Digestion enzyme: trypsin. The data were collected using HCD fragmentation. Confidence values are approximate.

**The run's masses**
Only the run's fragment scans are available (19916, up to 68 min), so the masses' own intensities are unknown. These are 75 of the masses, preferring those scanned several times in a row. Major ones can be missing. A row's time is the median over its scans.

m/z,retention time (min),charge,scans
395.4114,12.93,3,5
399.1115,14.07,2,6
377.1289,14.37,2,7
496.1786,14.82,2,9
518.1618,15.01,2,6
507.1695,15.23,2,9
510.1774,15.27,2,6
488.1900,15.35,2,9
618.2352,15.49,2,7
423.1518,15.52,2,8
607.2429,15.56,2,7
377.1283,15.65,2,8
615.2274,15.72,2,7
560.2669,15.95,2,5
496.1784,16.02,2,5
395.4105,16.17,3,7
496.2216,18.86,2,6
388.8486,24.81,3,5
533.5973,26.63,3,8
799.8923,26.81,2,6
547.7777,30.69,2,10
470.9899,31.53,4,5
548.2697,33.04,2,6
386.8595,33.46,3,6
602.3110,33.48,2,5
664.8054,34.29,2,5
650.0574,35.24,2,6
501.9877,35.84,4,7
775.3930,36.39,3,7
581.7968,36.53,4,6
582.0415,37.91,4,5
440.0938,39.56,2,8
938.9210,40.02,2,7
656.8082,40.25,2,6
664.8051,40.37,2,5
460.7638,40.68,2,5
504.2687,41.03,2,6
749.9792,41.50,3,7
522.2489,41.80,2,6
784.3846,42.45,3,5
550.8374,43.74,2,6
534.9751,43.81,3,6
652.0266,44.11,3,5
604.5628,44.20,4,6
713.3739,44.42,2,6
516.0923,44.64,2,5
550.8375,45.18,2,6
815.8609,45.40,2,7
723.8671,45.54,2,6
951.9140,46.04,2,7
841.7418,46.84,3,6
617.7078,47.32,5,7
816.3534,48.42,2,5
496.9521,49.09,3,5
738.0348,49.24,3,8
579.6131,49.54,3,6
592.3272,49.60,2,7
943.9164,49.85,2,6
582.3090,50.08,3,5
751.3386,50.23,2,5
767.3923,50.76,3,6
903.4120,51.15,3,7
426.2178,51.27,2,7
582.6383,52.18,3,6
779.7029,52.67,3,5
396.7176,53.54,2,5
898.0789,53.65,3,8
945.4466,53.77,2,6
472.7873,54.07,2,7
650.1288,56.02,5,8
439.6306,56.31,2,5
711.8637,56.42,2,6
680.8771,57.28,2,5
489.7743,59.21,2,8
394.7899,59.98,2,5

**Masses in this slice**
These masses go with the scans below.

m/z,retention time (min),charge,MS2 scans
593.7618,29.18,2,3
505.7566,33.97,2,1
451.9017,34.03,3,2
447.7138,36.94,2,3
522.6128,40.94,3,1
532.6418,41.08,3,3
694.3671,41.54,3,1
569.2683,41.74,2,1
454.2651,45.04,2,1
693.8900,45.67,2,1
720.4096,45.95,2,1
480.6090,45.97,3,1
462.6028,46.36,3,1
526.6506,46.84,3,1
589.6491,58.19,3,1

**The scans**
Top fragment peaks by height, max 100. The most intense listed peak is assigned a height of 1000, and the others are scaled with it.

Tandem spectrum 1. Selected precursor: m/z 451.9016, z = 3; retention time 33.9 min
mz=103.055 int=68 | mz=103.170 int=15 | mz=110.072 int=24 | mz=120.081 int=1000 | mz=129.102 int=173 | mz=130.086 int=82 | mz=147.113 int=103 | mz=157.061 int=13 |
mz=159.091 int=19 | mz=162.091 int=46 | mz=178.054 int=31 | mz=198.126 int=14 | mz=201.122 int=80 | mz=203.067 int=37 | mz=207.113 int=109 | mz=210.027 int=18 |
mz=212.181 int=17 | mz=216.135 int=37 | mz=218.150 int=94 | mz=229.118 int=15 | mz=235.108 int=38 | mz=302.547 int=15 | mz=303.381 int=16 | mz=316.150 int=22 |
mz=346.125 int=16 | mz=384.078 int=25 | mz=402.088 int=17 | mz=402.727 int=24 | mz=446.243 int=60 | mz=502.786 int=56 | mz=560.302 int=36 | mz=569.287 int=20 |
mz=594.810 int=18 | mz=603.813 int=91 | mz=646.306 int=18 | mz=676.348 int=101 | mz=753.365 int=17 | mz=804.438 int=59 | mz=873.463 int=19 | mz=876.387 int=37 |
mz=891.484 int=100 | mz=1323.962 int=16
Labelled peaks: 147.113 y1 | 218.150 y2 | 676.348 y6 | 804.438 y7 | 402.727 y7(2+) | 891.484 y8 | 446.243 y8(2+) | 502.786 y9(2+) | 560.302 y10(2+) | 603.813 y11(2+) | 235.108 b2 | 129.102 y1-H2O | 130.086 y1-NH3 | 201.122 y2-NH3 | 873.463 y8-H2O | 594.810 y11-H2O(2+) | 207.113 a2 | 198.126 internal-SK-H2O | 203.067 internal-SD | 216.135 internal-SK | 229.118 internal-DL | 316.150 internal-SDL | 346.125 internal-DET | 120.081 imm. F
Sequence: FSDLSKDETIAK - 99%

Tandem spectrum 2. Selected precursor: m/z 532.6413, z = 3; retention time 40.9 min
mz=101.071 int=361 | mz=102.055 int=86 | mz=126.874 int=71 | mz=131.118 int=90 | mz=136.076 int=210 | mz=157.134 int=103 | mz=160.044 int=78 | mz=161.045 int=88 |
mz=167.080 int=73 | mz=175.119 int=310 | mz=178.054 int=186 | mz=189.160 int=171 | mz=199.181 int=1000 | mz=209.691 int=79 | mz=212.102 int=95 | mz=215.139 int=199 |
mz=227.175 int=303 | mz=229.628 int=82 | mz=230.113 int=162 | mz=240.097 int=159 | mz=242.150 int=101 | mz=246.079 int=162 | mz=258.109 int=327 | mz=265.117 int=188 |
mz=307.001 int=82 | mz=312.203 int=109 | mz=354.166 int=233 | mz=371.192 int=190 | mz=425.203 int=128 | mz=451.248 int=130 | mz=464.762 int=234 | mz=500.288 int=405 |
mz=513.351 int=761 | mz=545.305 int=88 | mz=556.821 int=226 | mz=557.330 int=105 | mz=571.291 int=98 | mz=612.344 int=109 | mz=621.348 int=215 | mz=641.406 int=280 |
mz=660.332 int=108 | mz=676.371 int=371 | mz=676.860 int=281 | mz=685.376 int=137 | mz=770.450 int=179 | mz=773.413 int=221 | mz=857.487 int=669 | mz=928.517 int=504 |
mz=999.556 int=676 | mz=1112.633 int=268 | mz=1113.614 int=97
Labelled peaks: 175.119 y1 | 513.351 y4 | 641.406 y5 | 770.450 y6 | 857.487 y7 | 928.517 y8 | 464.762 y8(2+) | 999.556 y9 | 500.288 y9(2+) | 1112.633 y10 | 556.821 y10(2+) | 621.348 y11(2+) | 685.376 y12(2+) | 227.175 b2 | 612.344 y11-H2O(2+) | 676.371 y12-H2O(2+) | 676.860 y12-NH3(2+) | 199.181 a2 | 212.102 internal-AAS-H2O | 230.113 internal-AAS | 240.097 internal-QE-H2O | 242.150 internal-LQ | 258.109 internal-QE | 371.192 internal-LQE | 101.071 imm. Q | 102.055 imm. E
Sequence: LLQELAASEQPLKR - 99%

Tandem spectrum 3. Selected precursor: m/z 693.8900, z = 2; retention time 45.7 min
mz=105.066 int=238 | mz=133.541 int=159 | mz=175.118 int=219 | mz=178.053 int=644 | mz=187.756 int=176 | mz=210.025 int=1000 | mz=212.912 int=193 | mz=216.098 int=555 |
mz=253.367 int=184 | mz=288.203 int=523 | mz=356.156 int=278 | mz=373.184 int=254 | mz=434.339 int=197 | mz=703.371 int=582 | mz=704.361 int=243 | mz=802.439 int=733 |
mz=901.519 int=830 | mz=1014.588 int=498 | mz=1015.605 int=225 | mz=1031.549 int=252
Labelled peaks: 175.118 y1 | 288.203 y2 | 703.371 y6 | 802.439 y7 | 901.519 y8 | 1014.588 y9 | 373.184 b3 | 356.156 b3-NH3
Sequence: SQ[Deamidated]RLVVSVNDLR - 90%

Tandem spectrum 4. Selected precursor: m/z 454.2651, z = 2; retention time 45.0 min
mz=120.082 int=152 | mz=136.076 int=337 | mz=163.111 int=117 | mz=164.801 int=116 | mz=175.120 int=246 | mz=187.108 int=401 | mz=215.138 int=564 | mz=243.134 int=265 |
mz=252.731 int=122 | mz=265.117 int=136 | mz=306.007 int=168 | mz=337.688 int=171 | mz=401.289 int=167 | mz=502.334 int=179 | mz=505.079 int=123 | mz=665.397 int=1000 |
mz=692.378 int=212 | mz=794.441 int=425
Labelled peaks: 175.120 y1 | 401.289 y3 | 502.334 y4 | 665.397 y5 | 794.441 y6 | 243.134 b2 | 215.138 a2 | 265.117 internal-YT | 136.076 imm. Y
Sequence: LEYTLLR - 99%

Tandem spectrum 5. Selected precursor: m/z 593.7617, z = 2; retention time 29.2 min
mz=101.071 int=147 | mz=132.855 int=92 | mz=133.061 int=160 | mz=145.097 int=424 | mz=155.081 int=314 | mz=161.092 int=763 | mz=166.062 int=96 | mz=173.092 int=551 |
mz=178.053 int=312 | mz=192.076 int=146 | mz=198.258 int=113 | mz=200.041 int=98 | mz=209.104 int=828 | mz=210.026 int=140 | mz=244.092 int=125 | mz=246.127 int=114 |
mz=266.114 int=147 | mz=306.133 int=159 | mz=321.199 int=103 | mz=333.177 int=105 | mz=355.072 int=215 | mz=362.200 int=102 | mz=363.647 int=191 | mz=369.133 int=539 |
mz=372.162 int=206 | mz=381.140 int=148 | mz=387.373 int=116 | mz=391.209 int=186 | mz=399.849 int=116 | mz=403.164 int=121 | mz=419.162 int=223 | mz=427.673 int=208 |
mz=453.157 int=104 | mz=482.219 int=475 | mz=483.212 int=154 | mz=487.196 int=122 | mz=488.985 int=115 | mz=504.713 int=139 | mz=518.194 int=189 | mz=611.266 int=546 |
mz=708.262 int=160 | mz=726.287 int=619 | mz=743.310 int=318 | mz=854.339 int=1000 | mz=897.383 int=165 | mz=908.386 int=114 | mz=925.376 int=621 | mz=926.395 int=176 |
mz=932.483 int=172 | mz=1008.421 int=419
Labelled peaks: none
Sequence: no confident match

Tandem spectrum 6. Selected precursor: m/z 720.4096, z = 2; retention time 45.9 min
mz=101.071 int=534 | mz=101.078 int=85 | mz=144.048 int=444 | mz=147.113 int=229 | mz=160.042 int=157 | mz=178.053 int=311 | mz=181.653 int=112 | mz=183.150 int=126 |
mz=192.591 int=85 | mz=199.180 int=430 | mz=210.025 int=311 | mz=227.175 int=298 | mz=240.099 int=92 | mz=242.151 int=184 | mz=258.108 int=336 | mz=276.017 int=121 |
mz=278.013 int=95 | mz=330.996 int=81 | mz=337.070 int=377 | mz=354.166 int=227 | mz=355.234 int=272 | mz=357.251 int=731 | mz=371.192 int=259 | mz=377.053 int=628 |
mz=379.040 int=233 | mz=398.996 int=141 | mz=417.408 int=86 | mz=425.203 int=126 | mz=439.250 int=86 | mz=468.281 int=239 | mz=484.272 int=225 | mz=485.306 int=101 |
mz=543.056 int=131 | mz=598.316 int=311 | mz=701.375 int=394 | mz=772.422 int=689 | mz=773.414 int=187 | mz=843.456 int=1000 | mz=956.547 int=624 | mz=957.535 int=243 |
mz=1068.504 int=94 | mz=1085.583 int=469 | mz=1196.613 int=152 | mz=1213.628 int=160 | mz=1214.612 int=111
Against scan 2, this peptide measures about 156.10 Da lighter. Shared peaks include that scan's b2. Shifted by that mass: scan 2's y4 to 357.251 (y3 here), y5 to 485.306 (y4 here), y7 to 701.375 (y6 here), y8 to 772.422 (y7 here), y9 to 843.456 (y8 here).
Labelled peaks: 147.113 y1 | 357.251 y3 | 485.306 y4 | 701.375 y6 | 772.422 y7 | 843.456 y8 | 956.547 y9 | 1085.583 y10 | 1213.628 y11 | 227.175 b2 | 355.234 b3 | 484.272 b4 | 468.281 y4-NH3 | 1196.613 y11-NH3 | 598.316 y11-H2O(2+) | 199.180 a2 | 240.099 internal-QE-H2O | 242.151 internal-LQ | 258.108 internal-QE | 371.192 internal-LQE | 101.071 imm. Q
Sequence: LLQELAASEQPLK - 99%

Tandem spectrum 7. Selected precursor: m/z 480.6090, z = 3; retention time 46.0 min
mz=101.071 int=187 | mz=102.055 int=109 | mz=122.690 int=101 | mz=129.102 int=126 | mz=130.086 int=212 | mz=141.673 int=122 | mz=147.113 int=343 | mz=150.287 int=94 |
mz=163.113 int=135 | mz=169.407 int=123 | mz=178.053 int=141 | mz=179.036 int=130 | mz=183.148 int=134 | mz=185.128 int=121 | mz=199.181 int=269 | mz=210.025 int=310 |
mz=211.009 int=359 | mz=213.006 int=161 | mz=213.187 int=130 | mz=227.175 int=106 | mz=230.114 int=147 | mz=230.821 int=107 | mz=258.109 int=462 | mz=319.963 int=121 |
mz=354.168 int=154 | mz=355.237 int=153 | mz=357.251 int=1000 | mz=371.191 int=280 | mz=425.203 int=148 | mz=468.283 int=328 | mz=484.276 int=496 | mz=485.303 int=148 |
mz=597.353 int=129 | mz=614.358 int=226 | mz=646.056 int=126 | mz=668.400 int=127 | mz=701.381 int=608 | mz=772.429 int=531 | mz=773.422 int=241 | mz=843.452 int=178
The same neutral mass as scan 6, at another charge and at about the same time. The peaks in common include scan 6's b3, b4, y1, y3, y4, y6, y7 and y8.
Labelled peaks: 147.113 y1 | 357.251 y3 | 485.303 y4 | 614.358 y5 | 701.381 y6 | 772.429 y7 | 843.452 y8 | 227.175 b2 | 355.237 b3 | 484.276 b4 | 597.353 b5 | 668.400 b6 | 129.102 y1-H2O | 130.086 y1-NH3 | 468.283 y4-NH3 | 199.181 a2 | 185.128 internal-LA | 230.114 internal-AAS | 258.109 internal-QE | 371.191 internal-LQE | 101.071 imm. Q | 102.055 imm. E
Sequence: LLQELAASEQPLK - 99%

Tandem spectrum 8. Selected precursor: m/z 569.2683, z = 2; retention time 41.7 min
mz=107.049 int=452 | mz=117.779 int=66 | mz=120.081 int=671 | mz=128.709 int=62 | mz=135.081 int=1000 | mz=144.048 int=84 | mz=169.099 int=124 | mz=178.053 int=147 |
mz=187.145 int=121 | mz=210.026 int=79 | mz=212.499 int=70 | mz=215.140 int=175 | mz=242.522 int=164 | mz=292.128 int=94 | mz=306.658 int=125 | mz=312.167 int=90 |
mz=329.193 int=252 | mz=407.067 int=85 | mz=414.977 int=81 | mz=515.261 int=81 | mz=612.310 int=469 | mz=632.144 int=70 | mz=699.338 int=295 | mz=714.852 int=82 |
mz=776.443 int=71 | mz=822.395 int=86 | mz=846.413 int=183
Labelled peaks: 329.193 y3 | 515.261 y5 | 612.310 y6 | 306.658 y6(2+) | 699.338 y7 | 846.413 y8 | 292.128 b3 | 312.167 y3-NH3 | 120.081 imm. F
Sequence: SGFFSPGEPGR - 99%

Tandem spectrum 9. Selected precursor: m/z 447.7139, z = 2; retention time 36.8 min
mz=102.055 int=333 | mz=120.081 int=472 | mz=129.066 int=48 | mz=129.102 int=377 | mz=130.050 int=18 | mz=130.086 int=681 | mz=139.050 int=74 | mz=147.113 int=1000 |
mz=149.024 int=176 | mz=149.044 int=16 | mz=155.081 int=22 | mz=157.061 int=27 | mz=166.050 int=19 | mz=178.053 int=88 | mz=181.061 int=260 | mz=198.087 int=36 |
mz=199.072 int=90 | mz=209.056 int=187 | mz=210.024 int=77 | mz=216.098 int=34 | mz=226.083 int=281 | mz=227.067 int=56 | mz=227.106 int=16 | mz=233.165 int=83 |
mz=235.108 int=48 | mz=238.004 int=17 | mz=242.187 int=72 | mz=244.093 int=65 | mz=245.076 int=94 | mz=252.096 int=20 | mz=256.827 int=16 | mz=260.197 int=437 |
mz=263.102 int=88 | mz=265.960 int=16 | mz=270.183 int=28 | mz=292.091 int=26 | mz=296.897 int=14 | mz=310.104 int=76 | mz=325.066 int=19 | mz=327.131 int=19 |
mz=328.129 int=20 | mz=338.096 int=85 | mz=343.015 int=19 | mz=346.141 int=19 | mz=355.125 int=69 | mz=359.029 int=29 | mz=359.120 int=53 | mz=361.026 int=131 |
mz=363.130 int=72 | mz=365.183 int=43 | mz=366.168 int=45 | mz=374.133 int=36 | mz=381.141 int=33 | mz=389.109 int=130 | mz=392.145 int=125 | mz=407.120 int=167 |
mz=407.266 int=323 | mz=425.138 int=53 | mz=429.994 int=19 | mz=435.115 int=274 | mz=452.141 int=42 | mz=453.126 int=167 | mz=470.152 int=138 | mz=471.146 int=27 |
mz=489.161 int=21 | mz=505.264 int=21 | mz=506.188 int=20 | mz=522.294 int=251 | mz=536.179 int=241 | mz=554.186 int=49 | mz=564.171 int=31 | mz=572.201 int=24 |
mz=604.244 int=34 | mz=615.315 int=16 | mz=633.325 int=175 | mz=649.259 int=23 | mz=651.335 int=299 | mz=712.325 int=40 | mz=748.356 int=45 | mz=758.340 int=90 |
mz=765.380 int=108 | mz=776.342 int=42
Labelled peaks: 147.113 y1 | 260.197 y2 | 407.266 y3 | 522.294 y4 | 651.335 y5 | 765.380 y6 | 244.093 b2 | 129.102 y1-H2O | 130.086 y1-NH3 | 242.187 y2-H2O | 505.264 y4-NH3 | 633.325 y5-H2O | 748.356 y6-NH3 | 226.083 b2-H2O | 227.067 b2-NH3 | 355.125 b3-H2O | 470.152 b4-H2O | 102.055 a1 | 216.098 a2 | 235.108 internal-DF-CO | 245.076 internal-ED | 263.102 internal-DF | 359.120 internal-NED | 374.133 internal-EDF-H2O | 392.145 internal-EDF | 506.188 internal-NEDF | 120.081 imm. F
Sequence: ENEDFLK - 99%

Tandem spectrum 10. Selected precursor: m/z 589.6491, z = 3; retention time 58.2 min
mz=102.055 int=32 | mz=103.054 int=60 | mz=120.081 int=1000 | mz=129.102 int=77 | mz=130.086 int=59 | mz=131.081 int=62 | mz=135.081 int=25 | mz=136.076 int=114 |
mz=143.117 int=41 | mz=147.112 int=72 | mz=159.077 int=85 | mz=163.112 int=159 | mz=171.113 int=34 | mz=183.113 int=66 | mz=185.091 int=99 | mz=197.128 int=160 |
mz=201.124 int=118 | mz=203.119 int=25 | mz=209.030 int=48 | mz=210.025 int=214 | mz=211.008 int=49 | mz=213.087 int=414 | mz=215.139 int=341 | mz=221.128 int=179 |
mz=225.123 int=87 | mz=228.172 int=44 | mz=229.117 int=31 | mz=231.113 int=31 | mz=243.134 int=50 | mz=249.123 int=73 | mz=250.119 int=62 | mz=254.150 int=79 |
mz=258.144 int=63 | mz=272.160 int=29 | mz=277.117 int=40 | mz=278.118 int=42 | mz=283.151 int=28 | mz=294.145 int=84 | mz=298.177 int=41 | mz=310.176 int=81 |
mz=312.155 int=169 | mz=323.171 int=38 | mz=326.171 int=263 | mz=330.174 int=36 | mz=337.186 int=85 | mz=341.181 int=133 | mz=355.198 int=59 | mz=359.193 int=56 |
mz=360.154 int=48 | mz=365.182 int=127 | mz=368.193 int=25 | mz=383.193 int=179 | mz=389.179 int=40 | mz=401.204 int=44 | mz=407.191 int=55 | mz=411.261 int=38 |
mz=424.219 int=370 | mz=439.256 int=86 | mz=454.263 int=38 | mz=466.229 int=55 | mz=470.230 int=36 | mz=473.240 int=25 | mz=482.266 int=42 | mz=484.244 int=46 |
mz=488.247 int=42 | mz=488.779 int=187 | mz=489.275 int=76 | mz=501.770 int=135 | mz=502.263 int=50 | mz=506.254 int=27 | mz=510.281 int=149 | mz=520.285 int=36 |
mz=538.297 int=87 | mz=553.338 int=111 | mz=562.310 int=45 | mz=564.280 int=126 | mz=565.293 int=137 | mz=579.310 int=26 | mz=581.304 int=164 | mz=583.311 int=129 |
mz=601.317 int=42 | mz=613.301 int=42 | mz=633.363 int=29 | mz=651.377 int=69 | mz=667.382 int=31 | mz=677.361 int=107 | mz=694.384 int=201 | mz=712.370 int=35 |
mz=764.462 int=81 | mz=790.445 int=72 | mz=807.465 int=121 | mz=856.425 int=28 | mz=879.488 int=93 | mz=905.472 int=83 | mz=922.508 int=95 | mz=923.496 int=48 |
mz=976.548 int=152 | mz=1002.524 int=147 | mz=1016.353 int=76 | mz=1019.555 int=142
Labelled peaks: 147.112 y1 | 310.176 y2 | 424.219 y3 | 581.304 y4 | 694.384 y5 | 807.465 y6 | 922.508 y7 | 1019.555 y8 | 510.281 y8(2+) | 243.134 b2 | 401.204 b4 | 601.317 b6 | 129.102 y1-H2O | 130.086 y1-NH3 | 407.191 y3-NH3 | 564.280 y4-NH3 | 677.361 y5-NH3 | 790.445 y6-NH3 | 905.472 y7-NH3 | 1002.524 y8-NH3 | 501.770 y8-NH3(2+) | 225.123 b2-H2O | 312.155 b3-H2O | 383.193 b4-H2O | 482.266 b5-H2O | 583.311 b6-H2O | 102.055 a1 | 215.139 a2 | 131.081 internal-SA-CO | 143.117 internal-AV-CO | 159.077 internal-SA | 171.113 internal-AV | 183.113 internal-LS-H2O | 185.091 internal-PD-CO | 201.124 internal-LS | 213.087 internal-PD | 221.128 internal-TF-CO | 229.117 internal-DI | 231.113 internal-TF-H2O | 249.123 internal-TF | 254.150 internal-LSA-H2O | 258.144 internal-SAV | 272.160 internal-LSA | 326.171 internal-PDI | 359.193 internal-SAVT | 360.154 internal-FPD | 439.256 internal-PDII | 473.240 internal-FPDI | 120.081 imm. F | 136.076 imm. Y
Sequence: ELSAVTFPDIIR[Deamidated]NYK - 90%

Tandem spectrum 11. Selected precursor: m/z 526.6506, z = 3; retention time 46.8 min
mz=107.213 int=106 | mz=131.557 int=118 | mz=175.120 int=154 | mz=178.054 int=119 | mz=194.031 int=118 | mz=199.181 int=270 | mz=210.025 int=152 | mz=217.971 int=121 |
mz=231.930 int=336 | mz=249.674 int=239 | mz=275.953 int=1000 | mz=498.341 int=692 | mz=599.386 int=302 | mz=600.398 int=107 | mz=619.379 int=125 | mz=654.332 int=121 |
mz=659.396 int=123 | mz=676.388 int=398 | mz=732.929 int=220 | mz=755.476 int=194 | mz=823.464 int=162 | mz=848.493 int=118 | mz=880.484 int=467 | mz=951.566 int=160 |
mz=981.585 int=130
Labelled peaks: 175.120 y1 | 498.341 y4 | 249.674 y4(2+) | 599.386 y5 | 755.476 y7 | 981.585 y9 | 676.388 y12(2+) | 732.929 y13(2+) | 823.464 b7 | 880.484 b8 | 199.181 a2
Sequence: LLDRVPEGVTPILR - 99%

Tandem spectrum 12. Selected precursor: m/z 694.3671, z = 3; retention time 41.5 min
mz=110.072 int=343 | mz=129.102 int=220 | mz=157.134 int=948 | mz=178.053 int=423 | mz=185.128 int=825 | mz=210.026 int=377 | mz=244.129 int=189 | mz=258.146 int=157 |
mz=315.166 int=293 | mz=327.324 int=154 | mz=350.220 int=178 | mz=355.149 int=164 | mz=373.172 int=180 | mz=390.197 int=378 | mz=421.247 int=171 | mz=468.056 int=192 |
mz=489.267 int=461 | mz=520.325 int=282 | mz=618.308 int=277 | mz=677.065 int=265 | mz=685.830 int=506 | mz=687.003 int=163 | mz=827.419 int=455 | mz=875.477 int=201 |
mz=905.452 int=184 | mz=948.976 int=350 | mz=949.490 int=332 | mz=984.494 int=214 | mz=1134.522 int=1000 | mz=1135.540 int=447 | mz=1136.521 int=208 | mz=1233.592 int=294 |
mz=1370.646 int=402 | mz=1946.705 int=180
Labelled peaks: 390.197 y3 | 489.267 y4 | 618.308 y5 | 1134.522 y11 | 1233.592 y12 | 1370.646 y13 | 685.830 y13(2+) | 827.419 y16(2+) | 948.976 y19(2+) | 984.494 y20(2+) | 185.128 b2 | 129.102 y1-H2O | 258.146 y2-H2O | 373.172 y3-NH3 | 157.134 a2 | 244.129 internal-SGV | 315.166 internal-ASGV | 350.220 internal-VLH | 110.072 imm. H
Sequence: LASGVAVLHVGGSSEVEVNEK - 90%

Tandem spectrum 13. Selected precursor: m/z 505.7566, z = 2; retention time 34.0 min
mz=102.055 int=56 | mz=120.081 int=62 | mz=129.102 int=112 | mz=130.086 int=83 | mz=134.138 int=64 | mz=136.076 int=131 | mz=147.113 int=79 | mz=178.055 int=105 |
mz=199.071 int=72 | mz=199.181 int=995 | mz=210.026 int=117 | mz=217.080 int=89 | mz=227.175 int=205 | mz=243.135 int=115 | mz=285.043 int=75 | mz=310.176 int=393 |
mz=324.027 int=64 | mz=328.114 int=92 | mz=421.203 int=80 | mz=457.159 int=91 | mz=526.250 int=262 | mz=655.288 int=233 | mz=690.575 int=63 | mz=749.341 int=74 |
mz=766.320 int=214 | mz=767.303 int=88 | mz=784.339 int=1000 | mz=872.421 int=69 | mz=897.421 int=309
Labelled peaks: 147.113 y1 | 310.176 y2 | 526.250 y4 | 655.288 y5 | 784.339 y6 | 897.421 y7 | 227.175 b2 | 129.102 y1-H2O | 130.086 y1-NH3 | 766.320 y6-H2O | 767.303 y6-NH3 | 199.181 a2 | 199.071 internal-ES-H2O | 217.080 internal-ES | 243.135 internal-LE | 102.055 imm. E | 136.076 imm. Y
Sequence: LLEESEYK - 99%

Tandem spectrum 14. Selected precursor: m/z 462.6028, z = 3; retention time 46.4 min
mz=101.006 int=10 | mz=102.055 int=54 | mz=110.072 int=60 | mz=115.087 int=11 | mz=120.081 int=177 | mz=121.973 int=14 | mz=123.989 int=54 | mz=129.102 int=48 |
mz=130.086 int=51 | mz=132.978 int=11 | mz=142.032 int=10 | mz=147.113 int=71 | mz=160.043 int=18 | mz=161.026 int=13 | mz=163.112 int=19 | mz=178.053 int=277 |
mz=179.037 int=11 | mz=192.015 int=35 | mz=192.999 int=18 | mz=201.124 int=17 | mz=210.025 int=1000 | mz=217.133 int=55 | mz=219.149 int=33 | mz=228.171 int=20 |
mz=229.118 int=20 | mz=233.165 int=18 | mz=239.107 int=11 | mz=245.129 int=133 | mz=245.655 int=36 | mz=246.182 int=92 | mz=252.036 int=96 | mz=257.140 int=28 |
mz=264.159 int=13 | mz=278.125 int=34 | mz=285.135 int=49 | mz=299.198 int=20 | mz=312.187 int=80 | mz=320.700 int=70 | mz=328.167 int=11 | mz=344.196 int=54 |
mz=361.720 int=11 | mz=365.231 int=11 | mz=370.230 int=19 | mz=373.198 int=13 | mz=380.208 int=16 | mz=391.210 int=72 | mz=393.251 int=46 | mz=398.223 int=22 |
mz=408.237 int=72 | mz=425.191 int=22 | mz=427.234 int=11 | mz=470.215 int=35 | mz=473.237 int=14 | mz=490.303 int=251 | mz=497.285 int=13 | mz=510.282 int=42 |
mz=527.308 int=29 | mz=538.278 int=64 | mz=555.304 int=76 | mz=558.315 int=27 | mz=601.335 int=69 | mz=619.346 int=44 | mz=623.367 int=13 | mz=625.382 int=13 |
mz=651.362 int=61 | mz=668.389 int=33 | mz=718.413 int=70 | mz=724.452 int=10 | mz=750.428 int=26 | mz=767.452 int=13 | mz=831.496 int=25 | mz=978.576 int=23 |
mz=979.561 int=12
Labelled peaks: 147.113 y1 | 246.182 y2 | 393.251 y3 | 490.303 y4 | 245.655 y4(2+) | 619.346 y5 | 718.413 y6 | 831.496 y7 | 978.576 y8 | 558.315 y9(2+) | 408.237 b3 | 555.304 b4 | 668.389 b5 | 767.452 b6 | 497.285 b8(2+) | 129.102 y1-H2O | 130.086 y1-NH3 | 228.171 y2-H2O | 601.335 y5-H2O | 391.210 b3-NH3 | 538.278 b4-NH3 | 651.362 b5-NH3 | 750.428 b6-NH3 | 527.308 a4 | 344.196 internal-PFV | 473.237 internal-VEPF | 102.055 imm. E | 110.072 imm. H | 120.081 imm. F
Sequence: LR[Deamidated]HFIVEPFVK - 90%

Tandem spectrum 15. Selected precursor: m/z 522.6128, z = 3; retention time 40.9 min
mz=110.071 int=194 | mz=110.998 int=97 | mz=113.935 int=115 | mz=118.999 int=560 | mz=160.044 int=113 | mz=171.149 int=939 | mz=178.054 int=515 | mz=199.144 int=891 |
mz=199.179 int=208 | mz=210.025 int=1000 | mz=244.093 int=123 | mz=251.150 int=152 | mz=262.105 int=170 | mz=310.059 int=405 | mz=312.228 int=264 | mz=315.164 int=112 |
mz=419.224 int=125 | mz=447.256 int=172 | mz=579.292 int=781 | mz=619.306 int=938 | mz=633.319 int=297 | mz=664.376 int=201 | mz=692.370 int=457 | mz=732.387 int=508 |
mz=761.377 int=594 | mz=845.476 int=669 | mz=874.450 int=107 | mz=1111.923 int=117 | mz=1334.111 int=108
Labelled peaks: 419.224 y4 | 633.319 y6 | 761.377 y8 | 251.150 b2 | 579.292 b6 | 692.370 b7 | 315.164 y3-NH3 | 664.376 a7 | 244.093 internal-GAD | 110.071 imm. H
Sequence: HLEAAGILGADVSNAK - 90%
Looks chimeric with: VVLIGDSGVGK (2+), giving 199.144 b2 | 312.228 b3 | 447.256 y5 | 619.306 y7 | 732.387 y8 | 845.476 y9

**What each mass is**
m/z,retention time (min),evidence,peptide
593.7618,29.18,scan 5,unlabelled
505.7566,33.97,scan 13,LLEESEYK
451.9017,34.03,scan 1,FSDLSKDETIAK
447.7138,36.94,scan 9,ENEDFLK
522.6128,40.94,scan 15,HLEAAGILGADVSNAK
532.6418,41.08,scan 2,LLQELAASEQPLKR
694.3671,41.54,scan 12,LASGVAVLHVGGSSEVEVNEK
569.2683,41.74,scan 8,SGFFSPGEPGR
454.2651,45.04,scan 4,LEYTLLR
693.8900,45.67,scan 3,SQ[Deamidated]RLVVSVNDLR
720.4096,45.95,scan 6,LLQELAASEQPLK
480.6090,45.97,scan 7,LLQELAASEQPLK
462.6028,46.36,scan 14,LR[Deamidated]HFIVEPFVK
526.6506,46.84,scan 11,LLDRVPEGVTPILR
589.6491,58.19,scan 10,ELSAVTFPDIIR[Deamidated]NYK